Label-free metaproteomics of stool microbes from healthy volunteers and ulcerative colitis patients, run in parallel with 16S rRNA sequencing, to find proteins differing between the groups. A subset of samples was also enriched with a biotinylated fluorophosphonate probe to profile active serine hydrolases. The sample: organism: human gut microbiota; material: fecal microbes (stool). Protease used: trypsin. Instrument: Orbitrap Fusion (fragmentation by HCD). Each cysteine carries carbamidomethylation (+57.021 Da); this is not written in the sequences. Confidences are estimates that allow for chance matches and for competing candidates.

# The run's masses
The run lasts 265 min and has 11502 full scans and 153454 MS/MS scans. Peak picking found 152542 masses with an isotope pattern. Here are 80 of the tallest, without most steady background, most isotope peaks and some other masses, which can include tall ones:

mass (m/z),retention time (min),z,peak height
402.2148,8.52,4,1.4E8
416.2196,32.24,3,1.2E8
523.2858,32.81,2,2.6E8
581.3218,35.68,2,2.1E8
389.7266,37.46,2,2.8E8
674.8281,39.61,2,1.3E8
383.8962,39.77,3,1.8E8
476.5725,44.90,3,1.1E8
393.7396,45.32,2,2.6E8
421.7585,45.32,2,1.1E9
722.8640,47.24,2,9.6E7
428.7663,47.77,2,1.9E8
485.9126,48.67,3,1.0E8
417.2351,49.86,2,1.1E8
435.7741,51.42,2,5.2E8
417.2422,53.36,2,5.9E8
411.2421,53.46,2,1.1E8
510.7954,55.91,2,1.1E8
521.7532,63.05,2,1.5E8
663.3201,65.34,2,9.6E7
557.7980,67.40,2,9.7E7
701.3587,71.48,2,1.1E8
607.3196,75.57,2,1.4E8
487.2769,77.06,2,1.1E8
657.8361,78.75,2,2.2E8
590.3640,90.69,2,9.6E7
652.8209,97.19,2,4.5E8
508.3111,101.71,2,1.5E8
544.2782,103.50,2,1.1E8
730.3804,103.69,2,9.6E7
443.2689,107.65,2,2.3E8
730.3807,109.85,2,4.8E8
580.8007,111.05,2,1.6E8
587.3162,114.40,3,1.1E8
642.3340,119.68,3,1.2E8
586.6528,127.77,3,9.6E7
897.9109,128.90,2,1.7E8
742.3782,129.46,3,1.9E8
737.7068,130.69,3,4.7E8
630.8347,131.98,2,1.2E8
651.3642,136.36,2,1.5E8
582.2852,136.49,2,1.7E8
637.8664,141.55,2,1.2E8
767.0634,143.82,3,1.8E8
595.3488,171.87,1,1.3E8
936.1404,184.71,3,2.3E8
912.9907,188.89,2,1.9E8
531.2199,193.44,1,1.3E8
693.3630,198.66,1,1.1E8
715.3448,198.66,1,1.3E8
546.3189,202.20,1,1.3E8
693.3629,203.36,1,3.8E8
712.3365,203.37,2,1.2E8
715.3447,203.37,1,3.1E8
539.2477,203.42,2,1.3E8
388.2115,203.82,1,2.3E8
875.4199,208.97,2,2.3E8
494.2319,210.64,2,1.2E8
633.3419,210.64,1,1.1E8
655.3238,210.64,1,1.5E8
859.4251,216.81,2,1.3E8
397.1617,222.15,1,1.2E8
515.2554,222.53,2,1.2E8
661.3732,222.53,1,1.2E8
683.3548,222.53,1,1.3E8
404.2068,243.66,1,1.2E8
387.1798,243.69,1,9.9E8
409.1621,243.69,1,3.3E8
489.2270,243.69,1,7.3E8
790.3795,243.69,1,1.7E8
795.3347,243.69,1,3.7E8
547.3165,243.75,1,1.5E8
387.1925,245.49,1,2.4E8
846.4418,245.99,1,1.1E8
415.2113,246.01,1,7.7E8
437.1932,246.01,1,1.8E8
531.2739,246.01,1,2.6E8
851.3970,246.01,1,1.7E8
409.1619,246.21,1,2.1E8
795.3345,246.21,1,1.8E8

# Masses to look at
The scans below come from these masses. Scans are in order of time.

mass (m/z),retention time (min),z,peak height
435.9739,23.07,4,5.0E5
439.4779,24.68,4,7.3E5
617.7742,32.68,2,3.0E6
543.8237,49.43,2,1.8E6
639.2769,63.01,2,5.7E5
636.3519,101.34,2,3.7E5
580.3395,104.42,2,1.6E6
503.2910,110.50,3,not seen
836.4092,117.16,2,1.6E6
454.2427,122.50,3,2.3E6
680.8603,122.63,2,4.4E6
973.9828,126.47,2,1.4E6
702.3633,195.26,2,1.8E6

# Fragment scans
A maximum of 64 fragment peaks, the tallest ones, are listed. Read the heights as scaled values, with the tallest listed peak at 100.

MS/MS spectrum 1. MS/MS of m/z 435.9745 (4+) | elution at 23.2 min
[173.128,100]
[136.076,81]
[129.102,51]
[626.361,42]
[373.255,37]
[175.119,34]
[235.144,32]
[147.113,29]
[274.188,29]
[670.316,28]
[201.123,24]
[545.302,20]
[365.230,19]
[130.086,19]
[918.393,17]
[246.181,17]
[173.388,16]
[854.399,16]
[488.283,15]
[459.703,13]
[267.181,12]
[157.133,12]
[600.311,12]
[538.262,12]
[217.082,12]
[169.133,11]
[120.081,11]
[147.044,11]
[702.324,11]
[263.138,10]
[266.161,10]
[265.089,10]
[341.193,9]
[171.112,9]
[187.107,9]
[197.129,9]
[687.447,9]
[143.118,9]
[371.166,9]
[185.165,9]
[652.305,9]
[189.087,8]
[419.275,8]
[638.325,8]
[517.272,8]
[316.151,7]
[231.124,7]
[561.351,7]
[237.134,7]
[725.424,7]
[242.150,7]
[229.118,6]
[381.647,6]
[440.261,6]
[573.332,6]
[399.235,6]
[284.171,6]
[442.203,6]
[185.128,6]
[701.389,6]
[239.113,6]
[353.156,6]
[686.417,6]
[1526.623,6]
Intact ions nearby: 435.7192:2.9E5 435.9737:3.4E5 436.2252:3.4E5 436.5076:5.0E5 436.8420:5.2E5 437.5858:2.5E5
Peaks accounted for: 147.113 y(1), 284.171 y(2), 341.193 y(3), 440.261 y(4), 702.324 y(6), 918.393 y(8), 459.703 y(8)++, 538.262 y(14)+++, 266.161 b(2), 365.230 b(3), 561.351 b(5), 129.102 y(1)-H2O, 130.086 y(1)-NH3, 638.325 y(6)-CH4SO, 854.399 y(8)-CH4SO, 316.151 int(VSE), 136.076 immonium Y
Proposed peptides:
1) KHVPVYVSEDM[Oxidation]VGHK, almost certain

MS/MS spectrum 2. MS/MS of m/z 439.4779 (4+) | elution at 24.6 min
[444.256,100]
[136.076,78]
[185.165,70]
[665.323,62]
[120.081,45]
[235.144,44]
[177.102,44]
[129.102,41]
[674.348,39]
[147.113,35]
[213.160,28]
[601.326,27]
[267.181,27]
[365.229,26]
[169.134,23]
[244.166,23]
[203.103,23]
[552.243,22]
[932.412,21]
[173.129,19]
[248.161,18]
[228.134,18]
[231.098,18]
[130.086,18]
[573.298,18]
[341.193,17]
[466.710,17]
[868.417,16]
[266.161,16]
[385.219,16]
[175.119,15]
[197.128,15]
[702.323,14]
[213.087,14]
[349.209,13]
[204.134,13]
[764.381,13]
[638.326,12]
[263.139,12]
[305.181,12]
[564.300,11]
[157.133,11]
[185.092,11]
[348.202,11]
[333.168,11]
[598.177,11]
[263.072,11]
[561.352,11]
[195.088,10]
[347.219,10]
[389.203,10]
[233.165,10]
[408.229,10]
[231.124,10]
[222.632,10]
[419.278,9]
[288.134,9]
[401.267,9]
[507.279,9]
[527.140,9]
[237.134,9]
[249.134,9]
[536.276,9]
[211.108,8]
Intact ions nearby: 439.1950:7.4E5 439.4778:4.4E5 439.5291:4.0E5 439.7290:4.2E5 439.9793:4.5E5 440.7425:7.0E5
Peaks accounted for: 147.113 y(1), 341.193 y(3), 702.323 y(6), 932.412 y(8), 466.710 y(8)++, 266.161 b(2), 365.229 b(3), 561.352 b(5), 129.102 y(1)-H2O, 130.086 y(1)-NH3, 638.326 y(6)-CH4SO, 868.417 y(8)-CH4SO, 249.134 b(2)-NH3, 347.219 b(3)-H2O, 348.202 b(3)-NH3, 136.076 immonium Y
Proposed peptides:
1) KHVPVYVTEDM[Oxidation]VGHK, highly likely

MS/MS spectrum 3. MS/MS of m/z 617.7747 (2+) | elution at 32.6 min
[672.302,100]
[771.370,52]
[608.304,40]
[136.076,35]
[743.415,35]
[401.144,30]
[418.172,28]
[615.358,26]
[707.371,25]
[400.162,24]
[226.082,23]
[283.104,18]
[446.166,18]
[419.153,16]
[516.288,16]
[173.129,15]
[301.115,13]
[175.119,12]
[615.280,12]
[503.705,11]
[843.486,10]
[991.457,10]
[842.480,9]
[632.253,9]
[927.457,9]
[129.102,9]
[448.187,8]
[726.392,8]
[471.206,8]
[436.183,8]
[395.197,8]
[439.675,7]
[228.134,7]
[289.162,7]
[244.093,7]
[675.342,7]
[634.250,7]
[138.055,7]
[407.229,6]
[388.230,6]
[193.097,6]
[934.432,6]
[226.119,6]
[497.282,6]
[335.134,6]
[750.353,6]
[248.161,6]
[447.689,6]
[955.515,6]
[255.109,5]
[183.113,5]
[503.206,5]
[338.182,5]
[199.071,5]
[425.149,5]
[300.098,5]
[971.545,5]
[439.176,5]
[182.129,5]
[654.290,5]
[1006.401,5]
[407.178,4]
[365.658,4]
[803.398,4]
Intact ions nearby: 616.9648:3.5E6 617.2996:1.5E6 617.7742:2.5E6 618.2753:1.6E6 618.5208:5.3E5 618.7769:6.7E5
Peaks accounted for: 248.161 y(2), 395.197 y(3), 615.280 y(5), 672.302 y(6), 771.370 y(7), 934.432 y(8), 991.457 y(9), 244.093 b(2), 301.115 b(3), 129.102 y(1)-H2O, 608.304 y(6)-CH4SO, 654.290 y(6)-H2O, 707.371 y(7)-CH4SO, 927.457 y(9)-CH4SO, 226.082 b(2)-H2O, 283.104 b(3)-H2O, 446.166 b(4)-H2O, 335.134 int(NGY), 425.149 int(GGYM[Oxidation]), 136.076 immonium Y
Proposed peptides:
1) ENGYVGGYM[Oxidation]TK, almost certain

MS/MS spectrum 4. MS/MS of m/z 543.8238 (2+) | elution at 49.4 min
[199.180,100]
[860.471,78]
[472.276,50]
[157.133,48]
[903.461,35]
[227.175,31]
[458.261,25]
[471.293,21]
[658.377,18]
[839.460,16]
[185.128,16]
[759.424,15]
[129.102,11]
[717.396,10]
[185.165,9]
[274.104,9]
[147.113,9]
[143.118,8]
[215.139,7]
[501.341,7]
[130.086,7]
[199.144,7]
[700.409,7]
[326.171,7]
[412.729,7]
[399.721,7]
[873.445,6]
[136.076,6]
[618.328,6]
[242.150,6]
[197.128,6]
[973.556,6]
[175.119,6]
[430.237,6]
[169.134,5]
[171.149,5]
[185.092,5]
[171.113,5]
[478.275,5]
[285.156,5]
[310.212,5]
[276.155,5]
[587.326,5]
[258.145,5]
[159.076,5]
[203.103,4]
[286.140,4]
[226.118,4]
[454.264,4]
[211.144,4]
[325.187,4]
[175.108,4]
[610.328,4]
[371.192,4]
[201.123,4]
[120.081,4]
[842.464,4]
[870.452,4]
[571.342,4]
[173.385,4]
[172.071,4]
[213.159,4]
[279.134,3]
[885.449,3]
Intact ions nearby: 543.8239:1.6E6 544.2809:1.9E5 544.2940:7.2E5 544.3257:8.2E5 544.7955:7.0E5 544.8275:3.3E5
Peaks accounted for: 147.113 y(1), 276.155 y(2), 472.276 y(4), 571.342 y(5), 658.377 y(6), 759.424 y(7), 860.471 y(8), 973.556 y(9), 227.175 b(2), 129.102 y(1)-H2O, 130.086 y(1)-NH3, 258.145 y(2)-H2O, 454.264 y(4)-H2O, 842.464 y(8)-H2O, 478.275 y(9)-H2O++, 310.212 b(3)-H2O, 199.180 a(2), 169.134 int(VP-CO), 175.108 int(TT-CO), 185.092 int(TT-H2O), 197.128 int(VP), 203.103 int(TT), 215.139 int(IT), 326.171 int(PVE)
Proposed peptides:
1) IITTSVPVEK, almost certain

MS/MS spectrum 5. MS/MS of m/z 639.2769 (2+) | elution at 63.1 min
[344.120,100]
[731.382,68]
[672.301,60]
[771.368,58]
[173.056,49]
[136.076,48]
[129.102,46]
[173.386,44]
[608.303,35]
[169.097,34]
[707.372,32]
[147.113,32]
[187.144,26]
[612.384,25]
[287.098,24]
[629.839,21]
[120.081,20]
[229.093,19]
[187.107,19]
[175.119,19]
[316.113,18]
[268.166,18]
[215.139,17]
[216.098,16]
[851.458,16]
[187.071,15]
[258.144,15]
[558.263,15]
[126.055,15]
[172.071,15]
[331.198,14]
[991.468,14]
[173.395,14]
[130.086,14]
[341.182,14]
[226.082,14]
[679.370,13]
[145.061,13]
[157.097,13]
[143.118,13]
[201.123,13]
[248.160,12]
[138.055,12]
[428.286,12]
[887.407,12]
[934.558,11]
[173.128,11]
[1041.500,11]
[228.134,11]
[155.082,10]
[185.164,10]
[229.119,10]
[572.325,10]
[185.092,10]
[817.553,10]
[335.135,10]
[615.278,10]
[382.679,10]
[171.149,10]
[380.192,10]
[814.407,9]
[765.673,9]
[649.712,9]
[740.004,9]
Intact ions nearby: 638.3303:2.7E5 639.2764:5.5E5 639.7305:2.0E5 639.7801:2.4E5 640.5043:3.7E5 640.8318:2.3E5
Compared with scan 3, this peptide measures about 43.00 Da heavier. The peaks in common include scan 3's y(2), y(5), y(6) and y(7). Shifted by that mass: that scan's b(2) to 287.098, b(3) to 344.120.
Peaks accounted for: 147.113 y(1), 248.160 y(2), 558.263 y(4), 615.278 y(5), 672.301 y(6), 771.368 y(7), 173.056 b(1), 287.098 b(2), 344.120 b(3), 129.102 y(1)-H2O, 130.086 y(1)-NH3, 331.198 y(3)-CH4SO, 608.303 y(6)-CH4SO, 707.372 y(7)-CH4SO, 1041.500 y(10)-CH4SO, 145.061 a(1), 335.135 int(NGY), 136.076 immonium Y
Proposed peptides:
1) [Carbamyl]-ENGYVGGYM[Oxidation]TK, highly likely

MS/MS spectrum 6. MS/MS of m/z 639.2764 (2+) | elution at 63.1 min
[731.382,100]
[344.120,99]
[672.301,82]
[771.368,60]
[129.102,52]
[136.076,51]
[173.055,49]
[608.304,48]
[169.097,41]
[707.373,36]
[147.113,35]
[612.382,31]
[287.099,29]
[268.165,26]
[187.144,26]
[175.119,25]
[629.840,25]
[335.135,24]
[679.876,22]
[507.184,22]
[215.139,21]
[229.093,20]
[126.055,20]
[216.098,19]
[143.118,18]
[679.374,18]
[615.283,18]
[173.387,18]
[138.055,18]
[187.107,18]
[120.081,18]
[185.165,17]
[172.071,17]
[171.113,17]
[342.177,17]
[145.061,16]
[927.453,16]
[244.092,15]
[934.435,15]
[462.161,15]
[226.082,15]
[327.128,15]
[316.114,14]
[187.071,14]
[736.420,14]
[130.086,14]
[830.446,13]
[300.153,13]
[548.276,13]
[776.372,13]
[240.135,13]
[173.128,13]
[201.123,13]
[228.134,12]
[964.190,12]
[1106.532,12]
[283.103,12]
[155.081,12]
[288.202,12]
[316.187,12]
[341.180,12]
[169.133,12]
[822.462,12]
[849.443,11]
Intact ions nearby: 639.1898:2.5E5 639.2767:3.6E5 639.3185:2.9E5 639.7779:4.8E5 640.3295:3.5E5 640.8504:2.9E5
Same precursor as scan 5 and at about the same time. Recurring here: scan 5's b(1), b(2), b(3), y(1), y(5), y(6) and y(7).
Peaks accounted for: 147.113 y(1), 615.283 y(5), 672.301 y(6), 771.368 y(7), 934.435 y(8), 173.055 b(1), 287.099 b(2), 344.120 b(3), 507.184 b(4), 129.102 y(1)-H2O, 130.086 y(1)-NH3, 608.304 y(6)-CH4SO, 707.373 y(7)-CH4SO, 927.453 y(9)-CH4SO, 145.061 a(1), 335.135 int(NGY), 136.076 immonium Y
Proposed peptides:
1) [Carbamyl]-ENGYVGGYM[Oxidation]TK, highly likely

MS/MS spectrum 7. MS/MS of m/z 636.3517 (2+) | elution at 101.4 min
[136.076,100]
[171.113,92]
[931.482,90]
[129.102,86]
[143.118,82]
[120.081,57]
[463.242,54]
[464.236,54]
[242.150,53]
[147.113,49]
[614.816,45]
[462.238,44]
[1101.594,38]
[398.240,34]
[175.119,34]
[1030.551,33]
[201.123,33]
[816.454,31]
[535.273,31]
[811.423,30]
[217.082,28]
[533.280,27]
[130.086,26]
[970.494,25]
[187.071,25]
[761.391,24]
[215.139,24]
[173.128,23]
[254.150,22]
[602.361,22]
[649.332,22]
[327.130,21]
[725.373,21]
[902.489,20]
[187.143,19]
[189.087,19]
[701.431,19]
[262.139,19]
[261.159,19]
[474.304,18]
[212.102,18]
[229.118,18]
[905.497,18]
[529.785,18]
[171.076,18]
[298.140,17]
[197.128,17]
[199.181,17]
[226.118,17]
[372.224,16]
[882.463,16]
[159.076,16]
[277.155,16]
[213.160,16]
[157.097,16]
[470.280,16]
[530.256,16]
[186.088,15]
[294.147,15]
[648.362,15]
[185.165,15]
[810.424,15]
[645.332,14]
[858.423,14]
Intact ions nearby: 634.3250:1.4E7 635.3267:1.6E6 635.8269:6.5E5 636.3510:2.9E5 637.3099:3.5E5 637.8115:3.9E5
Peaks accounted for: 175.119 y(1), 474.304 y(4), 602.361 y(5), 701.431 y(6), 816.454 y(7), 931.482 y(8), 1030.551 y(9), 1101.594 y(10), 171.113 b(2), 242.150 b(3), 143.118 a(2)
Proposed peptides:
1) AVAVDDVQSLVR, almost certain

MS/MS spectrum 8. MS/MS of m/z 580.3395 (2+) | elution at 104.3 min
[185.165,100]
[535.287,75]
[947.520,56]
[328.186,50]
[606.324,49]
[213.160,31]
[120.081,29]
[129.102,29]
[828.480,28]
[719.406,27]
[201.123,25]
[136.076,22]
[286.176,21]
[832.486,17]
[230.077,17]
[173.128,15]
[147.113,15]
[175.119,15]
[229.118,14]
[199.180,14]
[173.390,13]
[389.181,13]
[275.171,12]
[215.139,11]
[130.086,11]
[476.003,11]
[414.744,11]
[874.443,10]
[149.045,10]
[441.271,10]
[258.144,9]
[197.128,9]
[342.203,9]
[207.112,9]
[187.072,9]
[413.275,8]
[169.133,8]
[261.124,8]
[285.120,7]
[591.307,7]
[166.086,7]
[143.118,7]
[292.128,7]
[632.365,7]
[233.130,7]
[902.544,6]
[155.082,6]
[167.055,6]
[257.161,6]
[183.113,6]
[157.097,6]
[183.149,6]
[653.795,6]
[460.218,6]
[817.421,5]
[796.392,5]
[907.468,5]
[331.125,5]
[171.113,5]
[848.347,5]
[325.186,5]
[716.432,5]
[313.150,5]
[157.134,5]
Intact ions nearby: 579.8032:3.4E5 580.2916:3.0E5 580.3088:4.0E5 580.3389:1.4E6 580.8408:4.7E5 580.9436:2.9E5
Peaks accounted for: 147.113 y(1), 275.171 y(2), 535.287 y(4), 606.324 y(5), 719.406 y(6), 832.486 y(7), 947.520 y(8), 213.160 b(2), 328.186 b(3), 441.271 b(4), 129.102 y(1)-H2O, 130.086 y(1)-NH3, 257.161 y(2)-H2O, 258.144 y(2)-NH3, 185.165 a(2), 413.275 a(4), 201.123 int(ID-CO), 229.118 int(ID), 233.130 int(PY-CO), 261.124 int(PY), 292.128 int(YQ), 342.203 int(IDL), 389.181 int(PYQ), 460.218 int(APYQ), 136.076 immonium Y
Proposed peptides:
1) VIDLLAPYQK, almost certain

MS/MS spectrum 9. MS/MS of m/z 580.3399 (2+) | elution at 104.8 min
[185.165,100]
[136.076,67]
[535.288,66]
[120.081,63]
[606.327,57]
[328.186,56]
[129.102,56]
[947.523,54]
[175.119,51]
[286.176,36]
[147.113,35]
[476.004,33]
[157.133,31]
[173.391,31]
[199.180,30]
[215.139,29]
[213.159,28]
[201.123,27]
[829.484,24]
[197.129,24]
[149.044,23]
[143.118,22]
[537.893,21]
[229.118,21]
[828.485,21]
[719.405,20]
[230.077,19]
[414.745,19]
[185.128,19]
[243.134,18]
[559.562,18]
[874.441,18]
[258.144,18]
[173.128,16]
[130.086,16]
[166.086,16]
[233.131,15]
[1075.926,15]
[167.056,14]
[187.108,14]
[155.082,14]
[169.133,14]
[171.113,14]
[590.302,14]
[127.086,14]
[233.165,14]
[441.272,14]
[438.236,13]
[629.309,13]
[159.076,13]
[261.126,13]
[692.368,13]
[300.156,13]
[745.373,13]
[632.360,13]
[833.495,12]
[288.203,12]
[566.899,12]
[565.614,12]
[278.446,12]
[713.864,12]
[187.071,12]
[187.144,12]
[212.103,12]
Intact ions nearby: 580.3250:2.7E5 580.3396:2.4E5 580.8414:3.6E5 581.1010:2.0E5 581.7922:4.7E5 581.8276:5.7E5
The same precursor as scan 8. Recurring here: that scan's b(2), b(3), b(4), y(1), y(4), y(5), y(6) and y(8).
Peaks accounted for: 147.113 y(1), 438.236 y(3), 535.288 y(4), 606.327 y(5), 719.405 y(6), 947.523 y(8), 213.159 b(2), 328.186 b(3), 441.272 b(4), 129.102 y(1)-H2O, 130.086 y(1)-NH3, 258.144 y(2)-NH3, 185.165 a(2), 136.076 immonium Y
Proposed peptides:
1) VIDLLAPYQK, almost certain

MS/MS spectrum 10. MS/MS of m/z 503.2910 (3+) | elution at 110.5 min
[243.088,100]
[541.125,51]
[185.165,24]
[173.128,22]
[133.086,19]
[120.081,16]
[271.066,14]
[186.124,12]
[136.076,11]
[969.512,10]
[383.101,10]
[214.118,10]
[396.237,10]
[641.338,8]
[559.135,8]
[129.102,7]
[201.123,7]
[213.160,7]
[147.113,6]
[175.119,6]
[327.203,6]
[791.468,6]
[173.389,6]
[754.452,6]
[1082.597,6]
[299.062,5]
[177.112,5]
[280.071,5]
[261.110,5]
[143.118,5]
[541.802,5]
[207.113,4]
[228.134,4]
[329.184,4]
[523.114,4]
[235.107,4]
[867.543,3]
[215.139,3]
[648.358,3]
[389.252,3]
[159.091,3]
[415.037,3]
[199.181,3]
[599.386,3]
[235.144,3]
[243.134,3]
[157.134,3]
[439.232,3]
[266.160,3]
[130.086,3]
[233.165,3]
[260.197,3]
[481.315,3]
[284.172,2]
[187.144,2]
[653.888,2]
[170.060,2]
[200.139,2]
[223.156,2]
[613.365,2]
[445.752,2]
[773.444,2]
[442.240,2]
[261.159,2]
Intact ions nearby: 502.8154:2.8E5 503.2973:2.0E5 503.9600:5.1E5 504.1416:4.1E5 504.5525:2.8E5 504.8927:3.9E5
Peaks accounted for: 147.113 y(1), 284.172 y(2), 442.240 y(4), 641.338 y(6), 969.512 y(9), 1082.597 y(10), 541.802 y(10)++, 648.358 y(12)++, 213.160 b(2), 327.203 b(3), 754.452 b(7), 129.102 y(1)-H2O, 130.086 y(1)-NH3, 266.160 y(2)-H2O, 185.165 a(2)
Proposed peptides:
1) VINVLSQIAQSAHK, almost certain

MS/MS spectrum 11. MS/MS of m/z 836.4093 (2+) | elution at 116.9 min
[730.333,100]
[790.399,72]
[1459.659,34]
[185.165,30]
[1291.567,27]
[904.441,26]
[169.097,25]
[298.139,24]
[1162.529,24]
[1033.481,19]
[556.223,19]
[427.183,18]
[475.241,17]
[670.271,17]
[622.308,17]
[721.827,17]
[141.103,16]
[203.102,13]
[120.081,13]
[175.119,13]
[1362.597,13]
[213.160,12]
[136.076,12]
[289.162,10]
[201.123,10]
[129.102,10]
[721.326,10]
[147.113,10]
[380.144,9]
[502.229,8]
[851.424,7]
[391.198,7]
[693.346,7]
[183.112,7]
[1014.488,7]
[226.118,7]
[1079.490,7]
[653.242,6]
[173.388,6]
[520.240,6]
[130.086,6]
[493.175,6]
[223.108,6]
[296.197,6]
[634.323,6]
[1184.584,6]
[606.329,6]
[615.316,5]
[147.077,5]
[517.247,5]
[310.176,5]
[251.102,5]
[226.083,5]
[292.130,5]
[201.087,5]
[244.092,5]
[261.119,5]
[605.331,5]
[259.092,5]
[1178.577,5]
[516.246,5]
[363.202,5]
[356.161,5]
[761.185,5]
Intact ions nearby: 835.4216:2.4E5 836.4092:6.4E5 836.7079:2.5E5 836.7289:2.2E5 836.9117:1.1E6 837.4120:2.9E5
Peaks accounted for: 175.119 y(1), 289.162 y(2), 475.241 y(3), 622.308 y(4), 693.346 y(5), 790.399 y(6), 904.441 y(7), 1033.481 y(8), 517.247 y(8)++, 1162.529 y(9), 1291.567 y(10), 1362.597 y(11), 1459.659 y(12), 730.333 y(12)++, 213.160 b(2), 721.326 y(12)-H2O++, 721.827 y(12)-NH3++, 185.165 a(2), 141.103 int(PA-CO), 169.097 int(PA), 201.087 int(AE), 226.083 int(EN-H2O), 244.092 int(EN), 259.092 int(EE), 298.139 int(PAE), 427.183 int(PAEE), 556.223 int(PAEEE), 670.271 int(PAEEEN), 120.081 immonium F
Proposed peptides:
1) VIPAEEENPAFWNR, almost certain

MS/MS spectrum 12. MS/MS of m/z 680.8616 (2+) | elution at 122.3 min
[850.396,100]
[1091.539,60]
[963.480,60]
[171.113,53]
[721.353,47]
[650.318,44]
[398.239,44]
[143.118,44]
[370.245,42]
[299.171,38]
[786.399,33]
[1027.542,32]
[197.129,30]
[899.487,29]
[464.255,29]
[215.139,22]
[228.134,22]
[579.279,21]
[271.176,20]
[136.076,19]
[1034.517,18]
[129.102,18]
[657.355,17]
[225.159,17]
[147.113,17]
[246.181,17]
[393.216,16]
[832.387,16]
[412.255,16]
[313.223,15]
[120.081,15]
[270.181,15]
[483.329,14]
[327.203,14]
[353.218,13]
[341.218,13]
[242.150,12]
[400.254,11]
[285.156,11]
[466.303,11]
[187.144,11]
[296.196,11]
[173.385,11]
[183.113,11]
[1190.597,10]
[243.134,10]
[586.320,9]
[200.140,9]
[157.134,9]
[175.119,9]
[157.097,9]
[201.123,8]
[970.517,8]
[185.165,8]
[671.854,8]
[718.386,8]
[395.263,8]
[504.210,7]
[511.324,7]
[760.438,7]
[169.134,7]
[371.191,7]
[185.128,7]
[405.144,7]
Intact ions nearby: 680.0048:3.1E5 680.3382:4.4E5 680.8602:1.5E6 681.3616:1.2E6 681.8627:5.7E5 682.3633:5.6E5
Peaks accounted for: 147.113 y(1), 246.181 y(2), 393.216 y(3), 464.255 y(4), 579.279 y(5), 650.318 y(6), 721.353 y(7), 850.396 y(8), 963.480 y(9), 1034.517 y(10), 1091.539 y(11), 1190.597 y(12), 171.113 b(2), 270.181 b(3), 327.203 b(4), 398.239 b(5), 511.324 b(6), 129.102 y(1)-H2O, 400.254 y(4)-CH4SO, 586.320 y(6)-CH4SO, 657.355 y(7)-CH4SO, 786.399 y(8)-CH4SO, 832.387 y(8)-H2O, 899.487 y(9)-CH4SO, 970.517 y(10)-CH4SO, 1027.542 y(11)-CH4SO, 143.118 a(2), 370.245 a(5), 483.329 a(6), 671.854 prec-H2O++, 157.097 int(VG), 157.134 int(AI-CO), 185.128 int(AI), 215.139 int(IE-CO), 228.134 int(VGA), 242.150 int(GAI), 243.134 int(IE), 341.218 int(LVGA), 371.191 int(GAIE), 405.144 int(ADAM[Oxidation])
Proposed peptides:
1) GLVGAIEAADAM[Oxidation]VK, almost certain

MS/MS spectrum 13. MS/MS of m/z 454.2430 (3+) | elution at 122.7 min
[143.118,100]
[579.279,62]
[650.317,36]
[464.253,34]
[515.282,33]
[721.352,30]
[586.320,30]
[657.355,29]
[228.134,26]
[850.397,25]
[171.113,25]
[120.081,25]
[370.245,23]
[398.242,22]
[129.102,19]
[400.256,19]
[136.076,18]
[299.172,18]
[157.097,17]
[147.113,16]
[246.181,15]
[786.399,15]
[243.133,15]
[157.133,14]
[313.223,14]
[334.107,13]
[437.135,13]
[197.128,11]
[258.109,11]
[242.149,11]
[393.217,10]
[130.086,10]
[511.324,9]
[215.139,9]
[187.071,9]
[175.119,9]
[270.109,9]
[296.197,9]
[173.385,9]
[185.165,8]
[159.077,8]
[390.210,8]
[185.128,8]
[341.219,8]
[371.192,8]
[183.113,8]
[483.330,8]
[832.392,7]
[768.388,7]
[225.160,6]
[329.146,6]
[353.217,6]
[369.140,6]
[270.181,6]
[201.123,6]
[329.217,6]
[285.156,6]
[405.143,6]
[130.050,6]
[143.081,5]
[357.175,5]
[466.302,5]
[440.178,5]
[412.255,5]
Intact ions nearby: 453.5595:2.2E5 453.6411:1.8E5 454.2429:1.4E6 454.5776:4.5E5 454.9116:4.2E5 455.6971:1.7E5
Same neutral mass as scan 12, at another charge and at about the same time. Recurring here: scan 12's y(1), y(2), y(3), y(4), y(5), y(6), y(7) and y(8).
Peaks accounted for: 147.113 y(1), 246.181 y(2), 393.217 y(3), 464.253 y(4), 579.279 y(5), 650.317 y(6), 721.352 y(7), 850.397 y(8), 171.113 b(2), 270.181 b(3), 398.242 b(5), 511.324 b(6), 129.102 y(1)-H2O, 130.086 y(1)-NH3, 329.217 y(3)-CH4SO, 400.256 y(4)-CH4SO, 515.282 y(5)-CH4SO, 586.320 y(6)-CH4SO, 657.355 y(7)-CH4SO, 786.399 y(8)-CH4SO, 832.392 y(8)-H2O, 143.118 a(2), 370.245 a(5), 483.330 a(6), 143.081 int(AA), 157.097 int(VG), 157.133 int(AI-CO), 159.077 int(AD-CO), 185.128 int(AI), 187.071 int(AD), 215.139 int(IE-CO), 228.134 int(VGA), 242.149 int(GAI), 243.133 int(IE), 258.109 int(AAD), 329.146 int(AADA), 334.107 int(DAM[Oxidation]), 341.219 int(LVGA), 371.192 int(GAIE), 405.143 int(ADAM[Oxidation])
Proposed peptides:
1) GLVGAIEAADAM[Oxidation]VK, almost certain

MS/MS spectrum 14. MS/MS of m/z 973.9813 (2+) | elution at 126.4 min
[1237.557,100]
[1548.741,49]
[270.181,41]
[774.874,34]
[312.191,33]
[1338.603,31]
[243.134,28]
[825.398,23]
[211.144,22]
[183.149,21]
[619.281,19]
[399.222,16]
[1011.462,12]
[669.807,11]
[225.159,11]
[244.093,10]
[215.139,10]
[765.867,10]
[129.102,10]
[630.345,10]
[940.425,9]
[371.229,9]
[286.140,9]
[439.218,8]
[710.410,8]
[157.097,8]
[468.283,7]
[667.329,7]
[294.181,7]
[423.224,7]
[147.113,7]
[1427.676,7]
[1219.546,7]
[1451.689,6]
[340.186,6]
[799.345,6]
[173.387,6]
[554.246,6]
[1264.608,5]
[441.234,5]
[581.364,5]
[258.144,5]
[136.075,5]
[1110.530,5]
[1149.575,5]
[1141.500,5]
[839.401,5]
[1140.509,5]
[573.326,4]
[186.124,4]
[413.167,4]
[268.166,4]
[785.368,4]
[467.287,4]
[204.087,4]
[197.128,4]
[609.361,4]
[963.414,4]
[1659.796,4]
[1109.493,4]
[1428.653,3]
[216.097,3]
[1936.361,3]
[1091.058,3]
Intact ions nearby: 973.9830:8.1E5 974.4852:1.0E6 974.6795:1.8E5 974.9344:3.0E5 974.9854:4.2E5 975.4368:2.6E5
Peaks accounted for: 147.113 y(1), 439.218 y(3), 554.246 y(4), 667.329 y(5), 825.398 y(7), 940.425 y(8), 1011.462 y(9), 1140.509 y(10), 1237.557 y(11), 619.281 y(11)++, 1338.603 y(12), 669.807 y(12)++, 1451.689 y(13), 1548.741 y(14), 774.874 y(14)++, 839.401 y(15)++, 157.097 b(2), 270.181 b(3), 399.222 b(4), 609.361 b(6), 710.410 b(7), 258.144 y(2)-H2O, 1219.546 y(11)-H2O, 765.867 y(14)-H2O++, 129.102 a(2), 371.229 a(4), 581.364 a(6), 183.149 int(PI-CO), 197.128 int(IT-H2O), 211.144 int(PI), 215.139 int(IT), 243.134 int(IE), 244.093 int(ADG), 294.181 int(PIT-H2O), 312.191 int(PIT), 340.186 int(IEP), 413.167 int(PEAD), 441.234 int(EPIT), 136.075 immonium Y
Proposed peptides:
1) GVIEPITPEADGTLDYEK, almost certain

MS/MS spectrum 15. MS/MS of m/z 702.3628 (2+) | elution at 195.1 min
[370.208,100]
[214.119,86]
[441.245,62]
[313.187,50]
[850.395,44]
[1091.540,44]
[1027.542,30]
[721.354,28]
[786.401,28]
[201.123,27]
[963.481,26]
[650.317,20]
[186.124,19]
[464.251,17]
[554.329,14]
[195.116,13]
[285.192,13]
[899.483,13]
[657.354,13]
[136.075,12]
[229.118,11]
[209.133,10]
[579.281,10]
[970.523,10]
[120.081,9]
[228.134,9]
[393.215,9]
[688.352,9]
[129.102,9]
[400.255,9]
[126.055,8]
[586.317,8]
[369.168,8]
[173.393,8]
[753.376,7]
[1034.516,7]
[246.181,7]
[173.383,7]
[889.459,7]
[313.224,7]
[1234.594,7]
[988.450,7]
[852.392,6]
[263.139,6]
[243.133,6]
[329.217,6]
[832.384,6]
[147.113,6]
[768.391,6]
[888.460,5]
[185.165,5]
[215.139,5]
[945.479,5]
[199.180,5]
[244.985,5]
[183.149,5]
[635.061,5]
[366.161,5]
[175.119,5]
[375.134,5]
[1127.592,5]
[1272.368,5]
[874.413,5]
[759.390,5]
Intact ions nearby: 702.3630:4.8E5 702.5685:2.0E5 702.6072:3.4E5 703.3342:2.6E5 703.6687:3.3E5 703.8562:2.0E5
Relative to scan 12, this peptide measures about 43.00 Da heavier. The peaks in common include that scan's y(4), y(5), y(6), y(7), y(8), y(9), y(10) and y(11). Shifted by that mass: that scan's b(2) to 214.119, b(3) to 313.187, b(4) to 370.208, b(5) to 441.245, b(6) to 554.329.
Peaks accounted for: 147.113 y(1), 246.181 y(2), 393.215 y(3), 464.251 y(4), 579.281 y(5), 650.317 y(6), 721.354 y(7), 850.395 y(8), 963.481 y(9), 1034.516 y(10), 1091.540 y(11), 214.119 b(2), 313.187 b(3), 370.208 b(4), 441.245 b(5), 554.329 b(6), 129.102 y(1)-H2O, 329.217 y(3)-CH4SO, 400.255 y(4)-CH4SO, 586.317 y(6)-CH4SO, 657.354 y(7)-CH4SO, 786.401 y(8)-CH4SO, 832.384 y(8)-H2O, 899.483 y(9)-CH4SO, 970.523 y(10)-CH4SO, 1027.542 y(11)-CH4SO, 186.124 a(2), 285.192 a(3), 215.139 int(IE-CO), 228.134 int(VGA), 243.133 int(IE)
Proposed peptides:
1) [Carbamyl]-GLVGAIEAADAM[Oxidation]VK, highly likely

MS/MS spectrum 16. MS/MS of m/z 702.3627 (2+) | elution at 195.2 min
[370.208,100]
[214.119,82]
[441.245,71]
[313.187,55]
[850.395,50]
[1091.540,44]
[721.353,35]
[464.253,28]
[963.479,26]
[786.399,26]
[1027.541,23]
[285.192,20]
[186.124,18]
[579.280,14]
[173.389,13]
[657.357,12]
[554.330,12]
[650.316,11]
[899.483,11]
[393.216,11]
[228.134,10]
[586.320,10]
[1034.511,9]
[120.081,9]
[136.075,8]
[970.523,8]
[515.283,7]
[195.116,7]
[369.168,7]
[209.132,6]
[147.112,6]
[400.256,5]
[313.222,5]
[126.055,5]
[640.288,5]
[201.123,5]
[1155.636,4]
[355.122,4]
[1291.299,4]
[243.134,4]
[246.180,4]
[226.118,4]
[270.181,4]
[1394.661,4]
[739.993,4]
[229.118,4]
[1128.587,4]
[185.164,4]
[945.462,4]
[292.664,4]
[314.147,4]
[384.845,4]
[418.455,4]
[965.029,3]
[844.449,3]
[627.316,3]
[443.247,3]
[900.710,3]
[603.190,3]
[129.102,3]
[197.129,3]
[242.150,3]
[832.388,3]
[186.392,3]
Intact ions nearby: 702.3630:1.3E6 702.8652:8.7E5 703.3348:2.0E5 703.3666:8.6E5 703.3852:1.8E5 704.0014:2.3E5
The same precursor as scan 15 and at about the same time. Recurring here: that scan's y(4), y(5), y(6), y(7), y(8), y(9), y(10) and y(11).
Peaks accounted for: 147.112 y(1), 246.180 y(2), 393.216 y(3), 464.253 y(4), 579.280 y(5), 650.316 y(6), 721.353 y(7), 850.395 y(8), 963.479 y(9), 1034.511 y(10), 1091.540 y(11), 214.119 b(2), 313.187 b(3), 370.208 b(4), 441.245 b(5), 554.330 b(6), 129.102 y(1)-H2O, 400.256 y(4)-CH4SO, 515.283 y(5)-CH4SO, 586.320 y(6)-CH4SO, 657.357 y(7)-CH4SO, 786.399 y(8)-CH4SO, 832.388 y(8)-H2O, 899.483 y(9)-CH4SO, 945.462 y(9)-H2O, 970.523 y(10)-CH4SO, 1027.541 y(11)-CH4SO, 186.124 a(2), 285.192 a(3), 228.134 int(VGA), 242.150 int(GAI), 243.134 int(IE), 270.181 int(LVG)
Proposed peptides:
1) [Carbamyl]-GLVGAIEAADAM[Oxidation]VK, highly likely

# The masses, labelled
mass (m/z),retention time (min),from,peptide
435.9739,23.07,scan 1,KHVPVYVSEDM[Oxidation]VGHK
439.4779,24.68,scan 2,KHVPVYVTEDM[Oxidation]VGHK
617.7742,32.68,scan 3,ENGYVGGYM[Oxidation]TK
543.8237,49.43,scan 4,IITTSVPVEK
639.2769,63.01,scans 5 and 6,[Carbamyl]-ENGYVGGYM[Oxidation]TK
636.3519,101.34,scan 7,AVAVDDVQSLVR
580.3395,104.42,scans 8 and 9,VIDLLAPYQK
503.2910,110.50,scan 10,VINVLSQIAQSAHK
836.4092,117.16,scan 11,VIPAEEENPAFWNR
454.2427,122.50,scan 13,GLVGAIEAADAM[Oxidation]VK
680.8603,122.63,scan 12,GLVGAIEAADAM[Oxidation]VK
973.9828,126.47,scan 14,GVIEPITPEADGTLDYEK
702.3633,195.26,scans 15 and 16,[Carbamyl]-GLVGAIEAADAM[Oxidation]VK